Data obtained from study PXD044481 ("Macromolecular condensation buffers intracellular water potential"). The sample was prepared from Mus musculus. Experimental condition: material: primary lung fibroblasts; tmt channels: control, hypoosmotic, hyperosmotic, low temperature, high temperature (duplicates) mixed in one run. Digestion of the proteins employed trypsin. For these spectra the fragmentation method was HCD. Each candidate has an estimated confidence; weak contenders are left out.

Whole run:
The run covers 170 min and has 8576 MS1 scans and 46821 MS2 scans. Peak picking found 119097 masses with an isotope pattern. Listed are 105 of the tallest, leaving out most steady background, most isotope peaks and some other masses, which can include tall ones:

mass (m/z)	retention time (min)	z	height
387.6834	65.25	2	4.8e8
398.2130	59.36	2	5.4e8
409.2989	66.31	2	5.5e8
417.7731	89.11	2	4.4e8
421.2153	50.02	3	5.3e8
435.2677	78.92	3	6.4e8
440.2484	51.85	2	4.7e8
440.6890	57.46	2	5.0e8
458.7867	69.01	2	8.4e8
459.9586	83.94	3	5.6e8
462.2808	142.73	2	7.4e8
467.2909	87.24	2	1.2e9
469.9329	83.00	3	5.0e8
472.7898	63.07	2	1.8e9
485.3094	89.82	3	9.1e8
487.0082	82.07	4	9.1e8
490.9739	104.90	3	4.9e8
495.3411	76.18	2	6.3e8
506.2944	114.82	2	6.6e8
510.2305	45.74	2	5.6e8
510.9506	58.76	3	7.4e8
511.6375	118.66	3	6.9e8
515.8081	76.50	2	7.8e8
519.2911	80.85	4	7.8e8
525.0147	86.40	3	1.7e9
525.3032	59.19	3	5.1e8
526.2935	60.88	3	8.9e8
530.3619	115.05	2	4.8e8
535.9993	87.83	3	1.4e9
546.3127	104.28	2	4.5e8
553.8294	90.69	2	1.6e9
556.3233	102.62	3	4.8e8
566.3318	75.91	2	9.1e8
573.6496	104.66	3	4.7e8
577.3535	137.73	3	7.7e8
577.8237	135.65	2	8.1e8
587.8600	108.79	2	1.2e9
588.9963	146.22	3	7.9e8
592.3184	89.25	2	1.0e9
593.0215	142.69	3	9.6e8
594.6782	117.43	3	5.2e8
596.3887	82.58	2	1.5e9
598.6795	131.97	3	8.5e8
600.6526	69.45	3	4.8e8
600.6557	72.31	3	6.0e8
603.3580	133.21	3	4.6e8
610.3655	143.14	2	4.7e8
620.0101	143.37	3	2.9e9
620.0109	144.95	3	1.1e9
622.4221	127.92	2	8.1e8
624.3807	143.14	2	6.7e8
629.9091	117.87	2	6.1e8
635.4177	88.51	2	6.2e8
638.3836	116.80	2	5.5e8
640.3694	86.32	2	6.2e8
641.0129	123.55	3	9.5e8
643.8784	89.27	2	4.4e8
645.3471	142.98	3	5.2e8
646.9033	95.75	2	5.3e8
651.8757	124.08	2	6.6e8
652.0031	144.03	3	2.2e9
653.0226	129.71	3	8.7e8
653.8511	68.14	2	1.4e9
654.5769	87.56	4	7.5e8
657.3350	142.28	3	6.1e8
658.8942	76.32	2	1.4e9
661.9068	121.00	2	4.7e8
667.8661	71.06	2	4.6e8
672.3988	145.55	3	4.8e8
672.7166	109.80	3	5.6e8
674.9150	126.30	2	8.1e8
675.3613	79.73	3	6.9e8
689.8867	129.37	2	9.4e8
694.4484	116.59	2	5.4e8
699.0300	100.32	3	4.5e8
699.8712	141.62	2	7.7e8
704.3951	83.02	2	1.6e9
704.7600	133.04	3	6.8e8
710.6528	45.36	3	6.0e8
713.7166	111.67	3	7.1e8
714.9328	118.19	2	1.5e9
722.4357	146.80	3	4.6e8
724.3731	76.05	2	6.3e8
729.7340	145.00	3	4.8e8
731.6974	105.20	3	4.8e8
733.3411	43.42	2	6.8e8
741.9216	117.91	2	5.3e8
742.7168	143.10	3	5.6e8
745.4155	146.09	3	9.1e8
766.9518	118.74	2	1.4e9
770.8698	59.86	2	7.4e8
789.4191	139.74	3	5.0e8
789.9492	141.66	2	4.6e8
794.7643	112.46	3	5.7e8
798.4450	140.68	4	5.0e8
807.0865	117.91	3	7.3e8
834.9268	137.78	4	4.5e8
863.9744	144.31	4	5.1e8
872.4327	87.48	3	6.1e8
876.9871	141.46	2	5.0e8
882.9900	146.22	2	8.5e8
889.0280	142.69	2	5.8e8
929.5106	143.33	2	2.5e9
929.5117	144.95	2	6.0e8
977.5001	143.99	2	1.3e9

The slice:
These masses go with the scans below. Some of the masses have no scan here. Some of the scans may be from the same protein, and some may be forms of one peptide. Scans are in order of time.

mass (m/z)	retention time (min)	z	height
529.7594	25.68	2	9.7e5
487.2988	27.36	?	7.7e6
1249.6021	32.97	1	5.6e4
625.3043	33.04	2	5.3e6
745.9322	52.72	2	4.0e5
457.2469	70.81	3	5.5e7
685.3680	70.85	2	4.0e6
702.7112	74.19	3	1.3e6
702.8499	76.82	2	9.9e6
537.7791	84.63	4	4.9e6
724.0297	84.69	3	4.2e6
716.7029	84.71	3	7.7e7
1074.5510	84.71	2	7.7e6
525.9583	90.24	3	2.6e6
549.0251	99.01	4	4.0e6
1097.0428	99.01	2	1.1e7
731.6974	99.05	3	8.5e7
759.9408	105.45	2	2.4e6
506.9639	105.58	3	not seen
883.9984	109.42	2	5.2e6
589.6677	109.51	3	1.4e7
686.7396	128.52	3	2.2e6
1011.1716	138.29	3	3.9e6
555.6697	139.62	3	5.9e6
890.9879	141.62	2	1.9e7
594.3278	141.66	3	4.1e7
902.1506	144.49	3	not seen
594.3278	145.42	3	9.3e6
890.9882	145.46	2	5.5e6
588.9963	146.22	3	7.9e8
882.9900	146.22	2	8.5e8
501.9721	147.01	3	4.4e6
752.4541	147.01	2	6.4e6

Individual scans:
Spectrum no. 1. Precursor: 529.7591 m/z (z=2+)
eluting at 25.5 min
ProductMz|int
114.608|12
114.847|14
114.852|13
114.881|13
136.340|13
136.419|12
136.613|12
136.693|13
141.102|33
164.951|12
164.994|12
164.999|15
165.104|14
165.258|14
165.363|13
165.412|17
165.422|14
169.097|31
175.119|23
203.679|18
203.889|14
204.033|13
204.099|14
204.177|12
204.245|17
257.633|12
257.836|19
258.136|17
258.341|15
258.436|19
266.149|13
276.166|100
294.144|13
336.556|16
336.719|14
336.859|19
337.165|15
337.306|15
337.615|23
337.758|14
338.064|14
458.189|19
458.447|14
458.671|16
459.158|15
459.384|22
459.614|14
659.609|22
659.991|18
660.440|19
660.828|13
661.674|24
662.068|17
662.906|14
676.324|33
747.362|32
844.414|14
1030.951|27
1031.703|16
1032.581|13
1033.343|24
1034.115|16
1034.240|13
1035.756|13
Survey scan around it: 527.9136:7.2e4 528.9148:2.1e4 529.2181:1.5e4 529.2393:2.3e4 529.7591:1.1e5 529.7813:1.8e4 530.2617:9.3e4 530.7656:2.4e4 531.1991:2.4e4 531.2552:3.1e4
Best candidate: [+42.0106]-ATPASTPDTR
How sure: probable
Peaks accounted for: 175.119 -> y1+, 276.166 -> y2+, 676.324 -> y6+, 747.362 -> y7+, 844.414 -> y8+, 294.144 -> b3-H2O+

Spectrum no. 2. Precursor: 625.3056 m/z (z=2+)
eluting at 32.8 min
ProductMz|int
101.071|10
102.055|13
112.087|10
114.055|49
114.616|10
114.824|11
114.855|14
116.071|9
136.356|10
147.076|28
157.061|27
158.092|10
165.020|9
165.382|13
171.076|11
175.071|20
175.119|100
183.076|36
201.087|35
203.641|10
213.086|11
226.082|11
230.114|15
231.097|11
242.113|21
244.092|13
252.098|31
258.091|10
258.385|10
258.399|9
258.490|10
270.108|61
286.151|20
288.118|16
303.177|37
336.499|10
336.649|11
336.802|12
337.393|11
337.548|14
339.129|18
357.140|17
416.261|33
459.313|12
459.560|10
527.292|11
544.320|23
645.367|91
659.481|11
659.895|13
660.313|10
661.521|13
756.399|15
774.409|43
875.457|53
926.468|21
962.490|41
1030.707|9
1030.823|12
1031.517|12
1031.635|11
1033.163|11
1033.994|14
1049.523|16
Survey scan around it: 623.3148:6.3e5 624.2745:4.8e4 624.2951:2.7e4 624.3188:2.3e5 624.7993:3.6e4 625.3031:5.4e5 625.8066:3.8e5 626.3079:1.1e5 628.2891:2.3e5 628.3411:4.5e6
Best candidate: [+42.0106]-ASSSTETQLQR
How sure: confident
Peaks accounted for: 175.119 -> y1+, 303.177 -> y2+, 416.261 -> y3+, 544.320 -> y4+, 645.367 -> y5+, 774.409 -> y6+, 875.457 -> y7+, 962.490 -> y8+, 1049.523 -> y9+, 114.055 -> b1+, 201.087 -> b2+, 288.118 -> b3+, 158.092 -> y1-NH3+, 286.151 -> y2-NH3+, 527.292 -> y4-NH3+, 756.399 -> y6-H2O+, 1031.517 -> y9-H2O+, 183.076 -> b2-H2O+, 270.108 -> b3-H2O+, 357.140 -> b4-H2O+, 147.076 -> SS-CO internal, 157.061 -> SS-H2O internal, 175.071 -> SS internal, 213.086 -> TE-H2O internal, 230.114 -> TQ internal, 231.097 -> TE internal, 101.071 -> Imm-Q, 102.055 -> Imm-E, 112.087 -> Imm-R-NH3

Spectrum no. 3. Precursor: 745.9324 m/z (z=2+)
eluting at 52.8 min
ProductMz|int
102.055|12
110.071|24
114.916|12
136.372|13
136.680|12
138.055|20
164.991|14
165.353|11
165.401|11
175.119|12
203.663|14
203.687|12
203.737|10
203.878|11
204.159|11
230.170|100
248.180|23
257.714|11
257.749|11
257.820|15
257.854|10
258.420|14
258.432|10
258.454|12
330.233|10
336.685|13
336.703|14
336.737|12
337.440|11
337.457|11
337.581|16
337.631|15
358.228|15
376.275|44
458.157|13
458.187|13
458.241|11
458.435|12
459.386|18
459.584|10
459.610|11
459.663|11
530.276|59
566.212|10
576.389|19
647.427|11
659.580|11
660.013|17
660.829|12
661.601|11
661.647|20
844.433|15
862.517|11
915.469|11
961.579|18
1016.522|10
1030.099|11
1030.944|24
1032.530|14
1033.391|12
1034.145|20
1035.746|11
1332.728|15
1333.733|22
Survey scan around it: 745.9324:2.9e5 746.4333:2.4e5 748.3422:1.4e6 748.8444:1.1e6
Best candidate: [+229.1629]-QGDVSQATVK[+229.1629]
How sure: confident
Peaks accounted for: 376.275 -> y1+, 576.389 -> y3+, 647.427 -> y4+, 862.517 -> y6+, 961.579 -> y7+, 358.228 -> b1+, 530.276 -> b3+, 844.433 -> b6+, 915.469 -> b7+, 1016.522 -> b8+, 330.233 -> a1+, 230.170 -> cleaved tag

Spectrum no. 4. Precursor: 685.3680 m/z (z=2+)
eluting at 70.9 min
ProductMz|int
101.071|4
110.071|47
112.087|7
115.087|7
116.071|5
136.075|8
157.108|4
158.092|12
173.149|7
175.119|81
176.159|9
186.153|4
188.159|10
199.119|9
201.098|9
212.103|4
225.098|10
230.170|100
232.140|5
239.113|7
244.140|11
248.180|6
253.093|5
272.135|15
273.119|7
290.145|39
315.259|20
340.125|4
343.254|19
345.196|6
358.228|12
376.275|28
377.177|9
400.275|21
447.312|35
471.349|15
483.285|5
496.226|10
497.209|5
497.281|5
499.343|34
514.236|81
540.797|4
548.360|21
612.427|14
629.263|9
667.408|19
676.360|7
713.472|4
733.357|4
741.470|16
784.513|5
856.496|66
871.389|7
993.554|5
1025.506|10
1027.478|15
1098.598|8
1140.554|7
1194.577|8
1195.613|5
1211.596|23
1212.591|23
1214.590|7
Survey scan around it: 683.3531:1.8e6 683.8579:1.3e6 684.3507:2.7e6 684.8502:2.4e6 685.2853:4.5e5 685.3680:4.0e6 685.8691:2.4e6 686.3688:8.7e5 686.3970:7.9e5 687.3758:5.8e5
Best candidate: [+229.1629]-LGVIEDHSN[+0.9840]R
How sure: confident
Peaks accounted for: 175.119 -> y1+, 290.145 -> y2+, 377.177 -> y3+, 514.236 -> y4+, 629.263 -> y5+, 871.389 -> y7+, 1027.478 -> y9+, 343.254 -> b1+, 400.275 -> b2+, 499.343 -> b3+, 612.427 -> b4+, 741.470 -> b5+, 856.496 -> b6+, 993.554 -> b7+, 497.281 -> b7++, 540.797 -> b8++, 1195.613 -> b9+, 157.108 -> y1-H2O+, 158.092 -> y1-NH3+, 272.135 -> y2-H2O+, 273.119 -> y2-NH3+, 496.226 -> y4-H2O+, 497.209 -> y4-NH3+, 315.259 -> a1+, 471.349 -> a3+, 713.472 -> a5+, 676.360 -> precursor-H2O++, 225.098 -> HS internal, 253.093 -> DH internal, 340.125 -> DHS internal, 110.071 -> Imm-H, 112.087 -> Imm-R-NH3, 230.170 -> cleaved tag

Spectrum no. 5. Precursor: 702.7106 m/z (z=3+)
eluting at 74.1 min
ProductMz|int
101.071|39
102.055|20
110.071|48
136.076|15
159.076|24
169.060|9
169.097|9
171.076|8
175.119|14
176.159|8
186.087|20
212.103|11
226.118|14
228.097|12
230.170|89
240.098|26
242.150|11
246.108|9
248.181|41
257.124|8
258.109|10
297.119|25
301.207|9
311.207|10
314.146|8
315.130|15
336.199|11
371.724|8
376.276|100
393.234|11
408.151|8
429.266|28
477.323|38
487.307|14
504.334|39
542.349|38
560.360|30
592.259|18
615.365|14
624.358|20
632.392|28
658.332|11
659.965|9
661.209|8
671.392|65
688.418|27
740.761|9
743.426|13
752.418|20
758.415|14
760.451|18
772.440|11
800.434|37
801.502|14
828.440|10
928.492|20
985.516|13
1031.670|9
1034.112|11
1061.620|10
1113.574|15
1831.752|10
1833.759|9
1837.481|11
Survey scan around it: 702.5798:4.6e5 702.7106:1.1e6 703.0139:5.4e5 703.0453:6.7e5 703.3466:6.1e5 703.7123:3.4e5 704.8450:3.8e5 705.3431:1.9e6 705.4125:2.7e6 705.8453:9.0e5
Best candidate: [+229.1629]-AQLEEQGQQLQM[+15.9949]TK[+229.1629]
How sure: confident
Peaks accounted for: 376.276 -> y1+, 477.323 -> y2+, 624.358 -> y3+, 752.418 -> y4+, 301.207 -> b1+, 429.266 -> b2+, 542.349 -> b3+, 671.392 -> b4+, 800.434 -> b5+, 928.492 -> b6+, 985.516 -> b7+, 1113.574 -> b8+, 560.360 -> y3-CH4SO+, 688.418 -> y4-CH4SO+, 801.502 -> y5-CH4SO+, 772.440 -> a5+, 297.119 -> EQG-H2O internal, 314.146 -> QGQ internal, 315.130 -> EQG internal, 101.071 -> Imm-Q, 102.055 -> Imm-E, 230.170 -> cleaved tag

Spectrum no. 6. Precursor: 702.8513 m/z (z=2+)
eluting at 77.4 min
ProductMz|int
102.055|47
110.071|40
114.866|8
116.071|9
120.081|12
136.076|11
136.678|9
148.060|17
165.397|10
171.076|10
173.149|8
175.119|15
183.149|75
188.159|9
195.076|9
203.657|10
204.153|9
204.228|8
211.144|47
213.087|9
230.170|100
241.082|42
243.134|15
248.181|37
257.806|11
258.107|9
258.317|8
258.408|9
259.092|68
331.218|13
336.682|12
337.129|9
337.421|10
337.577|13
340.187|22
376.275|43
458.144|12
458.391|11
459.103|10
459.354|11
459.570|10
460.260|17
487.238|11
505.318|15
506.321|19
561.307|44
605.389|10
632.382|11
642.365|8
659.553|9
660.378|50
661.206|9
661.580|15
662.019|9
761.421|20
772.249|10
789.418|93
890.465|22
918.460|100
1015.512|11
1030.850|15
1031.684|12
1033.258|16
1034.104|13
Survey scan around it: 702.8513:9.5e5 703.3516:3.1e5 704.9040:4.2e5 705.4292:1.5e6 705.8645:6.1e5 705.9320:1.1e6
Best candidate: [+229.1629]-TETVEEPLEE
How sure: confident
Peaks accounted for: 148.060 -> y1+, 487.238 -> y4+, 331.218 -> b1+, 460.260 -> b2+, 561.307 -> b3+, 660.378 -> b4+, 789.418 -> b5+, 918.460 -> b6+, 1015.512 -> b7+, 259.092 -> y2-H2O+, 642.365 -> b4-H2O+, 632.382 -> a4+, 761.421 -> a5+, 890.465 -> a6+, 340.187 -> EPL internal, 102.055 -> Imm-E, 230.170 -> cleaved tag

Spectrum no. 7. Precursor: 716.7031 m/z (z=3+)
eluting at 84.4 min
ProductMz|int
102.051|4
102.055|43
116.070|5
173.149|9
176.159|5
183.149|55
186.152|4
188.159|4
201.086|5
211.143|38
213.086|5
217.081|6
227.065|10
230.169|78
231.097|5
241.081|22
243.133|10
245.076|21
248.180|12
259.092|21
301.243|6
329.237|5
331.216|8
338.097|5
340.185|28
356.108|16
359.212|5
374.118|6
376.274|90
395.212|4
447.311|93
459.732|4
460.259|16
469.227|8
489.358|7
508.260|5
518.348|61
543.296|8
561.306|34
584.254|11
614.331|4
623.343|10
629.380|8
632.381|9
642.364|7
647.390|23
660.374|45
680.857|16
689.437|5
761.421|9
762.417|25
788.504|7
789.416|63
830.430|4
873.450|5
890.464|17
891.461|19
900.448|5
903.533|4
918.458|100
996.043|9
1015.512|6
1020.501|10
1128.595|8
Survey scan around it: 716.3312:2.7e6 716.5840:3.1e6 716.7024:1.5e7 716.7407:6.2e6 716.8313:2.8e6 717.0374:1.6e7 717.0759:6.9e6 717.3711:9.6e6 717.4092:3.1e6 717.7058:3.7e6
Against scan 6, the neutral mass is about 743.40 Da heavier. The peaks in common include that scan's b1+, b2+, b3+, b4+, b5+, b6+ and b7+. Shifted by that mass: that scan's y1+ to 891.461 (y6+ here).
Best candidate: [+229.1629]-TETVEEPLEEDEAAK[+229.1629]
How sure: confident
Peaks accounted for: 376.274 -> y1+, 447.311 -> y2+, 518.348 -> y3+, 647.390 -> y4+, 762.417 -> y5+, 891.461 -> y6+, 1020.501 -> y7+, 331.216 -> b1+, 460.259 -> b2+, 561.306 -> b3+, 660.374 -> b4+, 789.416 -> b5+, 918.458 -> b6+, 1015.512 -> b7+, 1128.595 -> b8+, 629.380 -> y4-H2O+, 873.450 -> y6-H2O+, 543.296 -> b3-H2O+, 642.364 -> b4-H2O+, 900.448 -> b6-H2O+, 632.381 -> a4+, 761.421 -> a5+, 890.464 -> a6+, 183.149 -> PL-CO internal, 201.086 -> EA internal, 211.143 -> PL internal, 213.086 -> ET-H2O internal, 217.081 -> ED-CO internal, 227.065 -> ED-H2O internal, 231.097 -> ET internal, 241.081 -> EE-H2O internal, 243.133 -> LE internal, 245.076 -> ED internal, 259.092 -> EE internal, 340.185 -> EPL internal, 356.108 -> EED-H2O internal, 374.118 -> EED internal, 469.227 -> EEPL internal, 584.254 -> PLEED internal, 102.055 -> Imm-E, 230.169 -> cleaved tag

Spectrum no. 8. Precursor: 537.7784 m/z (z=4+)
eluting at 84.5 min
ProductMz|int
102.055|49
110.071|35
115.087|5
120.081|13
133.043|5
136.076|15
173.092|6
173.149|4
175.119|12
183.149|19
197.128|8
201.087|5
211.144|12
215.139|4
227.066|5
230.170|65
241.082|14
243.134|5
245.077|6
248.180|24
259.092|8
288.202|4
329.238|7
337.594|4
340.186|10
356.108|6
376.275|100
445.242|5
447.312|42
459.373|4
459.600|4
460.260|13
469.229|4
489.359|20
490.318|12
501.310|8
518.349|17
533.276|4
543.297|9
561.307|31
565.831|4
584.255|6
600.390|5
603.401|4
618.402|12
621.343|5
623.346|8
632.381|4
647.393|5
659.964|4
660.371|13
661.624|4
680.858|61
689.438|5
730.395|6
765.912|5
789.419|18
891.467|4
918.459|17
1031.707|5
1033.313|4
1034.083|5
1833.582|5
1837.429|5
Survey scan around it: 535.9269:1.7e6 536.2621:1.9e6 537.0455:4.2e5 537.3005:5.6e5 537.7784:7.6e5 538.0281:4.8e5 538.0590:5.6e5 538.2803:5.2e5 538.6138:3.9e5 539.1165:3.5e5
The same neutral mass as scan 7, in a different charge state and at about the same time. Shared peaks include scan 7's b4+, b5+, b6+, y1+, y2+, y3+, y4+ and y6+.
Best candidate: [+229.1629]-TETVEEPLEEDEAAK[+229.1629]
How sure: confident
Peaks accounted for: 376.275 -> y1+, 447.312 -> y2+, 518.349 -> y3+, 647.393 -> y4+, 891.467 -> y6+, 460.260 -> b2+, 561.307 -> b3+, 660.371 -> b4+, 789.419 -> b5+, 918.459 -> b6+, 543.297 -> b3-H2O+, 632.381 -> a4+, 533.276 -> precursor-H2O++++, 340.186 -> EPL internal, 469.229 -> EEPL internal, 584.255 -> PLEED internal, 102.055 -> Imm-E, 230.170 -> cleaved tag

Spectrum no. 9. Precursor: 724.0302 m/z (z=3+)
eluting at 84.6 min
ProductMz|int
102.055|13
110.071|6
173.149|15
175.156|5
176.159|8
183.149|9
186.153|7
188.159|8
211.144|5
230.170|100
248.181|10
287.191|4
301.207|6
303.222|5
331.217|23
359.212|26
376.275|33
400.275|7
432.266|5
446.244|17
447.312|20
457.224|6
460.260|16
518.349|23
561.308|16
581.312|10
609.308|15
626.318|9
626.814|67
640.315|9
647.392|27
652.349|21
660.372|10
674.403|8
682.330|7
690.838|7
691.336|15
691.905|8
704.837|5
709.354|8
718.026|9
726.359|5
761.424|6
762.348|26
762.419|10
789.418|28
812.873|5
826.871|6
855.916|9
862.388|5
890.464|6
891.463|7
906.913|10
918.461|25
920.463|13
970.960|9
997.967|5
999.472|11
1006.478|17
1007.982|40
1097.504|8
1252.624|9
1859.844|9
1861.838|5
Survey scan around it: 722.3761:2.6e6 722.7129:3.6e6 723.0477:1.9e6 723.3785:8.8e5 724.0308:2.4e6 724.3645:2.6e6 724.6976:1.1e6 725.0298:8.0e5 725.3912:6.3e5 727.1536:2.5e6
Compared with scan 7, this peptide measures about 21.98 Da heavier. Shared peaks include scan 7's b5+, b6+, y1+, y2+, y3+, y4+, y5+ and y6+.
Best candidate: [+229.1629]-TETVEEPLEEDEAAK[+229.1629], carrying a sodium ion in place of a proton (+21.982 Da) at an undetermined site
How sure: probable
Peaks accounted for: 376.275 -> y1+, 447.312 -> y2+, 518.349 -> y3+, 647.392 -> y4+, 762.419 -> y5+, 891.463 -> y6+, 1252.624 -> y9+, 626.814 -> y9++, 691.336 -> y10++, 855.916 -> y13++, 331.217 -> b1+, 460.260 -> b2+, 561.308 -> b3+, 660.372 -> b4+, 789.418 -> b5+, 918.461 -> b6+, 682.330 -> y10-H2O++, 303.222 -> a1+, 432.266 -> a2+, 761.424 -> a5+, 890.464 -> a6+, 718.026 -> precursor-H2O+++, 183.149 -> PL-CO internal, 211.144 -> PL internal, 102.055 -> Imm-E, 230.170 -> cleaved tag

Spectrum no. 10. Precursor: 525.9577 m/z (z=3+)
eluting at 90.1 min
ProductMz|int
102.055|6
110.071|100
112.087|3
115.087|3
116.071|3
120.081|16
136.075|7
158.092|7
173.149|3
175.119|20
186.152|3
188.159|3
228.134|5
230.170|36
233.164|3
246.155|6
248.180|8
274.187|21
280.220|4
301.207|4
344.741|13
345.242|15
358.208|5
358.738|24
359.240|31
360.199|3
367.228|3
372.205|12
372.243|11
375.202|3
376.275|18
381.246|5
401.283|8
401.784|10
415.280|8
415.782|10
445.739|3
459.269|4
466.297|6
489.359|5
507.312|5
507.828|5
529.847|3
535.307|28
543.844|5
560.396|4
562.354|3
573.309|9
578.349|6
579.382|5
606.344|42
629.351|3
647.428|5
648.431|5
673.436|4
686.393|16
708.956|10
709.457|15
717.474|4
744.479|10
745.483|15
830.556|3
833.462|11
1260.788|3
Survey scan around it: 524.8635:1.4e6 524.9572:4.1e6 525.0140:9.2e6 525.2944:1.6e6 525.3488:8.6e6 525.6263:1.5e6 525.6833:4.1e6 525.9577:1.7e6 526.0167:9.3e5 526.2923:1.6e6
Best candidate: [+229.1629]-AAYAHFLNVQGR
How sure: confident
Peaks accounted for: 175.119 -> y1+, 360.199 -> y3+, 459.269 -> y4+, 573.309 -> y5+, 686.393 -> y6+, 833.462 -> y7+, 301.207 -> b1+, 372.243 -> b2+, 535.307 -> b3+, 606.344 -> b4+, 372.205 -> b5++, 445.739 -> b6++, 158.092 -> y1-NH3+, 507.312 -> a3+, 578.349 -> a4+, 228.134 -> LN internal, 375.202 -> FLN internal, 110.071 -> Imm-H, 112.087 -> Imm-R-NH3, 120.081 -> Imm-F, 136.075 -> Imm-Y, 230.170 -> cleaved tag

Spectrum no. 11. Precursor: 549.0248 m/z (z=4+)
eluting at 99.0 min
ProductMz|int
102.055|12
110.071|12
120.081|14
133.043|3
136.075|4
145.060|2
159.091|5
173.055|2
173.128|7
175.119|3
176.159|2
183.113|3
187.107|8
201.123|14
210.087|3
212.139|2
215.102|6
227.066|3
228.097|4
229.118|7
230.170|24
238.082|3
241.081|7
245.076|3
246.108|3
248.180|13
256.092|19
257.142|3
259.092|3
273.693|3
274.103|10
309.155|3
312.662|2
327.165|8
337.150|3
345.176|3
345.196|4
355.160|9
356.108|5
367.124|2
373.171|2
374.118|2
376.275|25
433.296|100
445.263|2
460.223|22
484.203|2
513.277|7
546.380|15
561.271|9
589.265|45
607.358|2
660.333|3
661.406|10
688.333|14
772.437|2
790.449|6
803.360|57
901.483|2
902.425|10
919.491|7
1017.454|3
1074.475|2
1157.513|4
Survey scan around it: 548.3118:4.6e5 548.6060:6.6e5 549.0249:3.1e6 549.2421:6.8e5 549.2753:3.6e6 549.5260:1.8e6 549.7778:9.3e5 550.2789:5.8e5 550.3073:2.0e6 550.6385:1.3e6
Best candidate: [+229.1629]-DDEVDVDGTVEEDLGK[+229.1629]
How sure: confident
Peaks accounted for: 376.275 -> y1+, 433.296 -> y2+, 546.380 -> y3+, 273.693 -> y3++, 661.406 -> y4+, 790.449 -> y5+, 919.491 -> y6+, 345.196 -> b1+, 460.223 -> b2+, 589.265 -> b3+, 688.333 -> b4+, 803.360 -> b5+, 902.425 -> b6+, 1017.454 -> b7+, 1074.475 -> b8+, 772.437 -> y5-H2O+, 901.483 -> y6-H2O+, 1157.513 -> b9-H2O+, 561.271 -> a3+, 145.060 -> DG-CO internal, 173.055 -> DG internal, 173.128 -> TV-CO internal, 183.113 -> TV-H2O internal, 187.107 -> VD-CO internal, 201.123 -> TV internal, 215.102 -> VD internal, 227.066 -> DE-H2O internal, 229.118 -> EV internal, 241.081 -> EE-H2O internal, 245.076 -> DE internal, 256.092 -> DGT-H2O internal, 259.092 -> EE internal, 274.103 -> DGT internal, 356.108 -> EED-H2O internal, 373.171 -> VDGT internal, 374.118 -> EED internal, 102.055 -> Imm-E, 230.170 -> cleaved tag

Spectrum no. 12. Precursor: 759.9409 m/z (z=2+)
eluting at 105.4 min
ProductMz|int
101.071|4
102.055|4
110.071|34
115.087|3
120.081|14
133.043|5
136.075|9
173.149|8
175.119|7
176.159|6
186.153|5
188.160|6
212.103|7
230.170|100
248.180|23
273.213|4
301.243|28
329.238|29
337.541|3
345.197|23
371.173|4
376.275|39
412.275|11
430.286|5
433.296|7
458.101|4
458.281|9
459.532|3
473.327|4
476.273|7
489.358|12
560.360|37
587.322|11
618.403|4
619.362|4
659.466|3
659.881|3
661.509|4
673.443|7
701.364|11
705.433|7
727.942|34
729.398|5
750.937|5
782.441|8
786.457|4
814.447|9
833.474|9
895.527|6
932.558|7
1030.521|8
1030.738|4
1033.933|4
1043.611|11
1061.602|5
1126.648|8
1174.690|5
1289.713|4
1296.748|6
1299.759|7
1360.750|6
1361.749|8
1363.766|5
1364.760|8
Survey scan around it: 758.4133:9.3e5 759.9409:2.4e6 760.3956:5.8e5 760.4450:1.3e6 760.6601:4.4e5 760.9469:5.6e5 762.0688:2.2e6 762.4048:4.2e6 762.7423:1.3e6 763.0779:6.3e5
Best candidate: [+229.1629]-DLEGGISELK[+229.1629]
How sure: confident
Peaks accounted for: 376.275 -> y1+, 489.358 -> y2+, 618.403 -> y3+, 705.433 -> y4+, 932.558 -> y7+, 1061.602 -> y8+, 1174.690 -> y9+, 345.197 -> b1+, 458.281 -> b2+, 587.322 -> b3+, 701.364 -> b5+, 814.447 -> b6+, 1030.521 -> b8+, 430.286 -> a2+, 786.457 -> a6+, 750.937 -> precursor-H2O++, 102.055 -> Imm-E, 230.170 -> cleaved tag

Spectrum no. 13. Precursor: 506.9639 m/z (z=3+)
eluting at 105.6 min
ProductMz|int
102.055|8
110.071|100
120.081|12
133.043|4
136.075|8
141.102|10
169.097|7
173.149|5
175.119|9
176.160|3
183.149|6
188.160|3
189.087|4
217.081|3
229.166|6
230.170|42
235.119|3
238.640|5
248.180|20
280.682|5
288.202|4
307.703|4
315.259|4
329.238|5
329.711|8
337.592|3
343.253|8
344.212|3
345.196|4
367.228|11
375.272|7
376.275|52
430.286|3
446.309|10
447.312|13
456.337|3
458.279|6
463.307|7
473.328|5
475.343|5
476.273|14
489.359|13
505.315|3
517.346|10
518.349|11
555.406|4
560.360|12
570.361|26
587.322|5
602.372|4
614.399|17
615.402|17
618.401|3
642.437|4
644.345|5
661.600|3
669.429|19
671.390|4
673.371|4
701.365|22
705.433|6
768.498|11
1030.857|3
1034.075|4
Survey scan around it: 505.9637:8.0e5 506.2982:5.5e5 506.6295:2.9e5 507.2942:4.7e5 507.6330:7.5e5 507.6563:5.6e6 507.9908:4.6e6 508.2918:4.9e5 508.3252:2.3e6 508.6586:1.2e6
Same neutral mass as scan 12, in a different charge state and at about the same time. Shared peaks include scan 12's b1+, b2+, b3+, b5+, y1+, y2+, y3+ and y4+.
Best candidate: [+229.1629]-DLEGGISELK[+229.1629]
How sure: confident
Peaks accounted for: 376.275 -> y1+, 489.359 -> y2+, 618.401 -> y3+, 705.433 -> y4+, 345.196 -> b1+, 458.279 -> b2+, 587.322 -> b3+, 644.345 -> b4+, 701.365 -> b5+, 344.212 -> y4-H2O++, 430.286 -> a2+, 673.371 -> a5+, 102.055 -> Imm-E, 230.170 -> cleaved tag

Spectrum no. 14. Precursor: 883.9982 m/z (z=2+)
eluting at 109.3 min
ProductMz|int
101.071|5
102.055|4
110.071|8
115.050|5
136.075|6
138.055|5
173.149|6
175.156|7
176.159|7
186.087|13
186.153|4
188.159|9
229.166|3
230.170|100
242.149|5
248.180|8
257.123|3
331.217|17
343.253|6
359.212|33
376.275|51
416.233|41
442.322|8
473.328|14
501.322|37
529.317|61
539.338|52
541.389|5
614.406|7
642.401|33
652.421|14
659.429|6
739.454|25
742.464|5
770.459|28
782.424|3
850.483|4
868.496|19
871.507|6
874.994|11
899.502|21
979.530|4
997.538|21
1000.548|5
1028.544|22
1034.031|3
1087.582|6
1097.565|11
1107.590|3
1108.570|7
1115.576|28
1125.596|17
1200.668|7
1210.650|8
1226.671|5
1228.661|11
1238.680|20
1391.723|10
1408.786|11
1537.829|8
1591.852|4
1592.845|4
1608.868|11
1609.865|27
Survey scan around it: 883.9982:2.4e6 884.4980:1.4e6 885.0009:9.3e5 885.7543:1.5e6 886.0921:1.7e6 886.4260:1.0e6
Best candidate: [+229.1629]-EGILQEESIYK[+229.1629]
How sure: confident
Peaks accounted for: 376.275 -> y1+, 539.338 -> y2+, 652.421 -> y3+, 739.454 -> y4+, 868.496 -> y5+, 997.538 -> y6+, 1125.596 -> y7+, 1238.680 -> y8+, 1408.786 -> y10+, 359.212 -> b1+, 416.233 -> b2+, 529.317 -> b3+, 642.401 -> b4+, 770.459 -> b5+, 899.502 -> b6+, 1028.544 -> b7+, 1115.576 -> b8+, 1228.661 -> b9+, 1391.723 -> b10+, 850.483 -> y5-H2O+, 979.530 -> y6-H2O+, 1107.590 -> y7-H2O+, 1108.570 -> y7-NH3+, 1097.565 -> b8-H2O+, 1210.650 -> b9-H2O+, 331.217 -> a1+, 501.322 -> a3+, 614.406 -> a4+, 742.464 -> a5+, 871.507 -> a6+, 1000.548 -> a7+, 1087.582 -> a8+, 1200.668 -> a9+, 874.994 -> precursor-H2O++, 242.149 -> LQ internal, 101.071 -> Imm-Q, 102.055 -> Imm-E, 136.075 -> Imm-Y, 230.170 -> cleaved tag

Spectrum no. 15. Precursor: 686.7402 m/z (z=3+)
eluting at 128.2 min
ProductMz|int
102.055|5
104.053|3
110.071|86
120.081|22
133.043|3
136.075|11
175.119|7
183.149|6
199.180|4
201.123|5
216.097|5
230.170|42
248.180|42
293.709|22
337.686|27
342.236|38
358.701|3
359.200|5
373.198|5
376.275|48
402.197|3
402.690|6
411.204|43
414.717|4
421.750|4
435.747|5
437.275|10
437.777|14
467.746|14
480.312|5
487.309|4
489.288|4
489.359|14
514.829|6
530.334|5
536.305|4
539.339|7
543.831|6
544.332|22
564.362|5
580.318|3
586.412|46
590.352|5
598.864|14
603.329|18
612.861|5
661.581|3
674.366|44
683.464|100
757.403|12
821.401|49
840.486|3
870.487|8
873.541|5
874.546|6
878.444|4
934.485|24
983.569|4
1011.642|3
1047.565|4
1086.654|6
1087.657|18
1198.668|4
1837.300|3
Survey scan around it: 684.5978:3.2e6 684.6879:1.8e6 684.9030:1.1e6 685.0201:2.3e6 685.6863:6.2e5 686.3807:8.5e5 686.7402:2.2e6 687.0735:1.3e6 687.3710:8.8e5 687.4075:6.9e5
Best candidate: [+229.1629]-ASTNAM[+15.9949]LISAGLPPLK[+229.1629]
How sure: confident
Peaks accounted for: 376.275 -> y1+, 489.359 -> y2+, 586.412 -> y3+, 293.709 -> y3++, 683.464 -> y4+, 342.236 -> y4++, 1011.642 -> y8+, 489.288 -> b3+, 603.329 -> b4+, 674.366 -> b5+, 821.401 -> b6+, 934.485 -> b7+, 1047.565 -> b8+, 757.403 -> b6-CH4SO+, 870.487 -> b7-CH4SO+, 983.569 -> b8-CH4SO+, 1198.668 -> b11-CH4SO+, 201.123 -> IS internal, 216.097 -> TN internal, 104.053 -> Imm-M, 230.170 -> cleaved tag

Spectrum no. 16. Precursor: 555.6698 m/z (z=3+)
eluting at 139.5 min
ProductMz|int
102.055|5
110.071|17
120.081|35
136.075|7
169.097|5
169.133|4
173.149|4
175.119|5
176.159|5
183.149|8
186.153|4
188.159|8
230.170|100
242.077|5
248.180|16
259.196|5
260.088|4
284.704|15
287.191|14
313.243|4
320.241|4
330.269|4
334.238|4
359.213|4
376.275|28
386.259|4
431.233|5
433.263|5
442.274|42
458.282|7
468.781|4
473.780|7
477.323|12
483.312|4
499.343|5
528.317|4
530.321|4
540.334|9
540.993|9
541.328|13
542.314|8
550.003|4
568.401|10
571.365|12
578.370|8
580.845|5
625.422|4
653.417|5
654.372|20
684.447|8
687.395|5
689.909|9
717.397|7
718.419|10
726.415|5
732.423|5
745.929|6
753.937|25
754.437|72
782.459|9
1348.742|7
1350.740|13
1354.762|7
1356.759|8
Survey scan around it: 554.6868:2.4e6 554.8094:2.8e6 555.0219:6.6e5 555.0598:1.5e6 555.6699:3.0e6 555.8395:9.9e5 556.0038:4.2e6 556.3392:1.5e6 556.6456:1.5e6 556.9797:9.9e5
Best candidate: no confident match

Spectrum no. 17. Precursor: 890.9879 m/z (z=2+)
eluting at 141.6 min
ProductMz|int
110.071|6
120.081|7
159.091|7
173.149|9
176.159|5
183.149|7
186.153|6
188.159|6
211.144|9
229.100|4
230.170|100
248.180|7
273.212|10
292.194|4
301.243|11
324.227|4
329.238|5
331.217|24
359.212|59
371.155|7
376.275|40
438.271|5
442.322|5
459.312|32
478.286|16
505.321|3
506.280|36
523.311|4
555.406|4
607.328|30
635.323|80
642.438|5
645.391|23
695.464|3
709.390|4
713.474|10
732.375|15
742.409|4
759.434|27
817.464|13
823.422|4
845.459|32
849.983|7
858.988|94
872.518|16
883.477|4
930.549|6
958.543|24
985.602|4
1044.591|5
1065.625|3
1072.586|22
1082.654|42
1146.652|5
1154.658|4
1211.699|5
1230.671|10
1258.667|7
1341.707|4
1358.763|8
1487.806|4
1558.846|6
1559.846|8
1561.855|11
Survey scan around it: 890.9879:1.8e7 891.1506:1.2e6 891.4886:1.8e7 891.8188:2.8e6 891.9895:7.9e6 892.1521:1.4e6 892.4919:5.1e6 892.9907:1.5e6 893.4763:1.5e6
Best candidate: [+229.1629]-EFEPLLNWM[+15.9949]K[+229.1629]
How sure: confident
Peaks accounted for: 376.275 -> y1+, 523.311 -> y2+, 709.390 -> y3+, 1146.652 -> y7+, 359.212 -> b1+, 506.280 -> b2+, 635.323 -> b3+, 732.375 -> b4+, 845.459 -> b5+, 958.543 -> b6+, 1072.586 -> b7+, 1258.667 -> b8+, 459.312 -> y2-CH4SO+, 645.391 -> y3-CH4SO+, 759.434 -> y4-CH4SO+, 872.518 -> y5-CH4SO+, 985.602 -> y6-CH4SO+, 1082.654 -> y7-CH4SO+, 1211.699 -> y8-CH4SO+, 1358.763 -> y9-CH4SO+, 1341.707 -> b9-CH4SO+, 331.217 -> a1+, 478.286 -> a2+, 607.328 -> a3+, 817.464 -> a5+, 930.549 -> a6+, 1044.591 -> a7+, 1230.671 -> a8+, 858.988 -> precursor-CH4SO++, 183.149 -> PL-CO internal, 211.144 -> PL internal, 324.227 -> PLL internal, 438.271 -> PLLN internal, 120.081 -> Imm-F, 159.091 -> Imm-W, 230.170 -> cleaved tag

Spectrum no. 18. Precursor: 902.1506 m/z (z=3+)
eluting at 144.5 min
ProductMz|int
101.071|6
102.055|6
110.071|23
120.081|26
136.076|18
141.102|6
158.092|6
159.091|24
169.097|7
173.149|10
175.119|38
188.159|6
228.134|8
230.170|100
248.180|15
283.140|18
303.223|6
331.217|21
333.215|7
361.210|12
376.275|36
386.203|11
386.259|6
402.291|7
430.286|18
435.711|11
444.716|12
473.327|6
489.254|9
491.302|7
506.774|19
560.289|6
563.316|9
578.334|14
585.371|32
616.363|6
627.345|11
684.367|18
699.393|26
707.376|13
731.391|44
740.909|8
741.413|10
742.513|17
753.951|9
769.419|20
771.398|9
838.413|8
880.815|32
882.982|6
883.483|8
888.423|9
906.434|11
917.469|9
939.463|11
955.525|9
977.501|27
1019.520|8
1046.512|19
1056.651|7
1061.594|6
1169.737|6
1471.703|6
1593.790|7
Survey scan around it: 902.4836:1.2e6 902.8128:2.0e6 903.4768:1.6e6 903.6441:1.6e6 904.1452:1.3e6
Best candidate: [+229.1629]-TVWDWELM[+15.9949]NDIK[+229.1629]PIWQR
How sure: confident
Peaks accounted for: 175.119 -> y1+, 489.254 -> y3+, 699.393 -> y5+, 1056.651 -> y6+, 1169.737 -> y7+, 585.371 -> y7++, 331.217 -> b1+, 430.286 -> b2+, 616.363 -> b3+, 731.391 -> b4+, 917.469 -> b5+, 1046.512 -> b6+, 158.092 -> y1-NH3+, 1471.703 -> b10-CH4SO+, 303.223 -> a1+, 402.291 -> a2+, 880.815 -> precursor-CH4SO+++, 101.071 -> Imm-Q, 102.055 -> Imm-E, 159.091 -> Imm-W, 230.170 -> cleaved tag

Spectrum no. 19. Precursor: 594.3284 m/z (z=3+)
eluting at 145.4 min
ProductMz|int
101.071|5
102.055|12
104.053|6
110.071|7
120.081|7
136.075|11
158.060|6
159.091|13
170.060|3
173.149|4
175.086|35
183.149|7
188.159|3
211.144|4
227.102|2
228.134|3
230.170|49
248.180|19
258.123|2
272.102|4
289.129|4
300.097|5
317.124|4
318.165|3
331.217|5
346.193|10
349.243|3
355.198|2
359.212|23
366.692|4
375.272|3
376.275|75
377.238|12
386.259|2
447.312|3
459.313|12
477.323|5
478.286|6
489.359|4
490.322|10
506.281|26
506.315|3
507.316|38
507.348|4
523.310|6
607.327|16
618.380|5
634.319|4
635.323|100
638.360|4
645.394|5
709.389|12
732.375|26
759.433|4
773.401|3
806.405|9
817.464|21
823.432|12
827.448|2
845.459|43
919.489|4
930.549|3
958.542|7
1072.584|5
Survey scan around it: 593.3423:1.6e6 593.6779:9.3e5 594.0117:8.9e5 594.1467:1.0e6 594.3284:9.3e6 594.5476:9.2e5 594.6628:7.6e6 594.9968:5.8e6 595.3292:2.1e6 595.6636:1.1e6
Same neutral mass as scan 17, at another charge, but 4 min later. The peaks in common include that scan's b3+, b4+, b5+, b6+, b7+, y1+, y2+ and y3+.
Best candidate: [+229.1629]-EFEPLLNWM[+15.9949]K[+229.1629]
How sure: probable
Competing matches: [+229.1629]-EFEPLLNW[+15.9949]MK[+229.1629] - unlikely
Peaks accounted for (best match): 376.275 -> y1+, 523.310 -> y2+, 709.389 -> y3+, 355.198 -> y3++, 823.432 -> y4+, 359.212 -> b1+, 506.281 -> b2+, 635.323 -> b3+, 732.375 -> b4+, 845.459 -> b5+, 958.542 -> b6+, 1072.584 -> b7+, 459.313 -> y2-CH4SO+, 645.394 -> y3-CH4SO+, 759.433 -> y4-CH4SO+, 806.405 -> y4-NH3+, 919.489 -> y5-NH3+, 827.448 -> b5-H2O+, 331.217 -> a1+, 478.286 -> a2+, 607.327 -> a3+, 817.464 -> a5+, 930.549 -> a6+, 183.149 -> PL-CO internal, 211.144 -> PL internal, 227.102 -> EP internal, 228.134 -> LN internal, 102.055 -> Imm-E, 104.053 -> Imm-M, 120.081 -> Imm-F, 159.091 -> Imm-W, 230.170 -> cleaved tag

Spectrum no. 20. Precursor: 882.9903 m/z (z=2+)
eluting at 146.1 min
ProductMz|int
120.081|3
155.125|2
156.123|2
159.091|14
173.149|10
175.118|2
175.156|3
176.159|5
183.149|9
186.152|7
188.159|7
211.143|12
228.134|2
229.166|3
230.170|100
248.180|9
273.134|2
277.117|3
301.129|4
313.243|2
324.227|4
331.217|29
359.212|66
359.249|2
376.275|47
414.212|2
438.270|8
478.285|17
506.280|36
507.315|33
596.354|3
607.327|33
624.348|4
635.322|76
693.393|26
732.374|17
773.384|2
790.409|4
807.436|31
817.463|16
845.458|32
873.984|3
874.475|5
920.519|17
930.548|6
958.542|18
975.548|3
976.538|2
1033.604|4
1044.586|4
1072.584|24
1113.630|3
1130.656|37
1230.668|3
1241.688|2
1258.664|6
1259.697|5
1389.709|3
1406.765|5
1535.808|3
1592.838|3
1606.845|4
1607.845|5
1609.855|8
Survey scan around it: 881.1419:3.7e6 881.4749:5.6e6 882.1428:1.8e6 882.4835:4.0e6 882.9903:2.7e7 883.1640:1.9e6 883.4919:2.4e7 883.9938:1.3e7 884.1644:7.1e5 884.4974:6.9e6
Compared with scan 17, the neutral mass is about 16.00 Da lighter. Shared peaks include scan 17's b2+, b3+, b4+, b5+, b6+, b7+, b8+ and y1+. Moved by the same mass: scan 17's y2+ to 507.315, y3+ to 693.393, y7+ to 1130.656.
Best candidate: [+229.1629]-EFEPLLNWMK[+229.1629]
How sure: confident
Peaks accounted for: 376.275 -> y1+, 507.315 -> y2+, 693.393 -> y3+, 807.436 -> y4+, 920.519 -> y5+, 1033.604 -> y6+, 1130.656 -> y7+, 1259.697 -> y8+, 1406.765 -> y9+, 359.212 -> b1+, 506.280 -> b2+, 635.322 -> b3+, 732.374 -> b4+, 845.458 -> b5+, 958.542 -> b6+, 1072.584 -> b7+, 1258.664 -> b8+, 1389.709 -> b9+, 359.249 -> y1-NH3+, 790.409 -> y4-NH3+, 1113.630 -> y7-NH3+, 1241.688 -> y8-H2O+, 331.217 -> a1+, 478.285 -> a2+, 607.327 -> a3+, 817.463 -> a5+, 930.548 -> a6+, 1044.586 -> a7+, 1230.668 -> a8+, 873.984 -> precursor-H2O++, 874.475 -> precursor-NH3++, 183.149 -> PL-CO internal, 211.143 -> PL internal, 228.134 -> LN internal, 273.134 -> NW-CO internal, 277.117 -> FE internal, 301.129 -> NW internal, 324.227 -> PLL internal, 414.212 -> LNW internal, 438.270 -> PLLN internal, 624.348 -> PLLNW internal, 120.081 -> Imm-F, 159.091 -> Imm-W, 230.170 -> cleaved tag

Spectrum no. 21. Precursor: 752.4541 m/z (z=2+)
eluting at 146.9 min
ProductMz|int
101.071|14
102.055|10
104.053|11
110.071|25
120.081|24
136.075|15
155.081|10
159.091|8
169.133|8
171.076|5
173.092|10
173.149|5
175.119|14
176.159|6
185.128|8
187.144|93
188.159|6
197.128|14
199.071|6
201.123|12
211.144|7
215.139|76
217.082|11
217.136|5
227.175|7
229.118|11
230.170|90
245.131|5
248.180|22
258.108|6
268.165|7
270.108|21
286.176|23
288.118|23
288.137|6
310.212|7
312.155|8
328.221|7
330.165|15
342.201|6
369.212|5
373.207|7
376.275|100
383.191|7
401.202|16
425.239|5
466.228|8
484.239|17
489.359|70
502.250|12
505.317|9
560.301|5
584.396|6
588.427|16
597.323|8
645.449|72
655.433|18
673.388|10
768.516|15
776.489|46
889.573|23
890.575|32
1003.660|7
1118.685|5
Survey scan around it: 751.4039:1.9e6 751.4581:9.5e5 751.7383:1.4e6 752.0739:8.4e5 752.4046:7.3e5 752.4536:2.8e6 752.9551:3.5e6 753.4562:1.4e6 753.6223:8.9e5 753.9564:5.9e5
Best candidate: TLATDILMGVLK[+229.1629]
How sure: confident
Peaks accounted for: 376.275 -> y1+, 489.359 -> y2+, 588.427 -> y3+, 645.449 -> y4+, 776.489 -> y5+, 889.573 -> y6+, 215.139 -> b2+, 286.176 -> b3+, 502.250 -> b5+, 197.128 -> b2-H2O+, 268.165 -> b3-H2O+, 369.212 -> b4-H2O+, 484.239 -> b5-H2O+, 597.323 -> b6-H2O+, 187.144 -> a2+, 155.081 -> AT-H2O internal, 173.092 -> AT internal, 185.128 -> LA internal, 199.071 -> TD-H2O internal, 201.123 -> DI-CO internal, 217.082 -> TD internal, 217.136 -> LM-CO internal, 227.175 -> IL internal, 229.118 -> DI internal, 245.131 -> LM internal, 270.108 -> ATD-H2O internal, 288.118 -> ATD internal, 288.137 -> MGV internal, 312.155 -> TDI-H2O internal, 330.165 -> TDI internal, 342.201 -> DIL internal, 401.202 -> LATD internal, 104.053 -> Imm-M, 230.170 -> cleaved tag

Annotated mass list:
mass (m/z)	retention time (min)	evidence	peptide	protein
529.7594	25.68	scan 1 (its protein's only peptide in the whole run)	[+42.0106]-ATPASTPDTR	Bcl2l2 (rests on one peptide)
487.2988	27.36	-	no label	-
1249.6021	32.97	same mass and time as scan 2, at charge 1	[+42.0106]-ASSSTETQLQR	Fyco1
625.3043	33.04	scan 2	[+42.0106]-ASSSTETQLQR	Fyco1
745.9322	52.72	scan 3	[+229.1629]-QGDVSQATVK[+229.1629]	Fyco1
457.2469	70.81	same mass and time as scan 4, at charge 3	[+229.1629]-LGVIEDHSN[+0.9840]R	Hsp90b1
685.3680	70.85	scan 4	[+229.1629]-LGVIEDHSN[+0.9840]R	Hsp90b1
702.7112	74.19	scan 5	[+229.1629]-AQLEEQGQQLQM[+15.9949]TK[+229.1629]	Fyco1
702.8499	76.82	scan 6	[+229.1629]-TETVEEPLEE	Hsp90b1
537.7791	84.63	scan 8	[+229.1629]-TETVEEPLEEDEAAK[+229.1629]	Hsp90b1
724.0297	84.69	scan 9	[+229.1629]-TETVEEPLEEDEAAK[+229.1629] with a sodium ion in place of a proton (+21.982 Da) (unlocalised)	Hsp90b1
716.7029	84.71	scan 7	[+229.1629]-TETVEEPLEEDEAAK[+229.1629]	Hsp90b1
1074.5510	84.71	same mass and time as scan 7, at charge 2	[+229.1629]-TETVEEPLEEDEAAK[+229.1629]	Hsp90b1
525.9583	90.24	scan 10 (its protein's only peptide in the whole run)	[+229.1629]-AAYAHFLNVQGR	Iba57 (rests on one peptide)
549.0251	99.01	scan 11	[+229.1629]-DDEVDVDGTVEEDLGK[+229.1629]	Hsp90b1
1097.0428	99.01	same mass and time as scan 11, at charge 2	[+229.1629]-DDEVDVDGTVEEDLGK[+229.1629]	Hsp90b1
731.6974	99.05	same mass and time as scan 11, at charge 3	[+229.1629]-DDEVDVDGTVEEDLGK[+229.1629]	Hsp90b1
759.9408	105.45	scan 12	[+229.1629]-DLEGGISELK[+229.1629]	Syne1
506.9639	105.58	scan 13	[+229.1629]-DLEGGISELK[+229.1629]	Syne1
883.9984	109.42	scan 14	[+229.1629]-EGILQEESIYK[+229.1629]	Fyco1
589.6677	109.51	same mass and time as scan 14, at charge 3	[+229.1629]-EGILQEESIYK[+229.1629]	Fyco1
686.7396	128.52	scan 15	[+229.1629]-ASTNAM[+15.9949]LISAGLPPLK[+229.1629]	Dhx15
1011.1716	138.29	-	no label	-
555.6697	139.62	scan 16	no label	-
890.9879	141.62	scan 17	[+229.1629]-EFEPLLNWM[+15.9949]K[+229.1629]	Hsp90b1
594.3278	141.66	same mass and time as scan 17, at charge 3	[+229.1629]-EFEPLLNWM[+15.9949]K[+229.1629]	Hsp90b1
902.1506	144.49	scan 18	[+229.1629]-TVWDWELM[+15.9949]NDIK[+229.1629]PIWQR	Hsp90b1
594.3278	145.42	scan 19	[+229.1629]-EFEPLLNWM[+15.9949]K[+229.1629] (site uncertain)	Hsp90b1
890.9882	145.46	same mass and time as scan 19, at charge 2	[+229.1629]-EFEPLLNWM[+15.9949]K[+229.1629] (site uncertain)	Hsp90b1
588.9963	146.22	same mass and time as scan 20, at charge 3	[+229.1629]-EFEPLLNWMK[+229.1629]	Hsp90b1
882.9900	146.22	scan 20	[+229.1629]-EFEPLLNWMK[+229.1629]	Hsp90b1
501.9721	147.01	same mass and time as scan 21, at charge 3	TLATDILMGVLK[+229.1629]	Dhx15
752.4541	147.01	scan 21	TLATDILMGVLK[+229.1629]	Dhx15

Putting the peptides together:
- Scans 2, 3, 5 and 14: 4 peptides of FYVE and coiled-coil domain-containing protein 1 (Fyco1, Q8VDC1). These scans cover residues 2-12, 301-310, 811-821 and 989-1002 of its 1437 residues.
- Scans 4, 6, 7, 8, 9, 11, 17, 18, 19 and 20: 6 peptides of Endoplasmin (Hsp90b1, P08113). These scans cover residues 22-37, 286-300, 329-345, 494-503 and 614-623 of its 802 residues.
- Scans 15 and 21: 2 peptides of ATP-dependent RNA helicase DHX15 (Dhx15, O35286). These scans cover residues 63-78 and 266-277 of its 795 residues.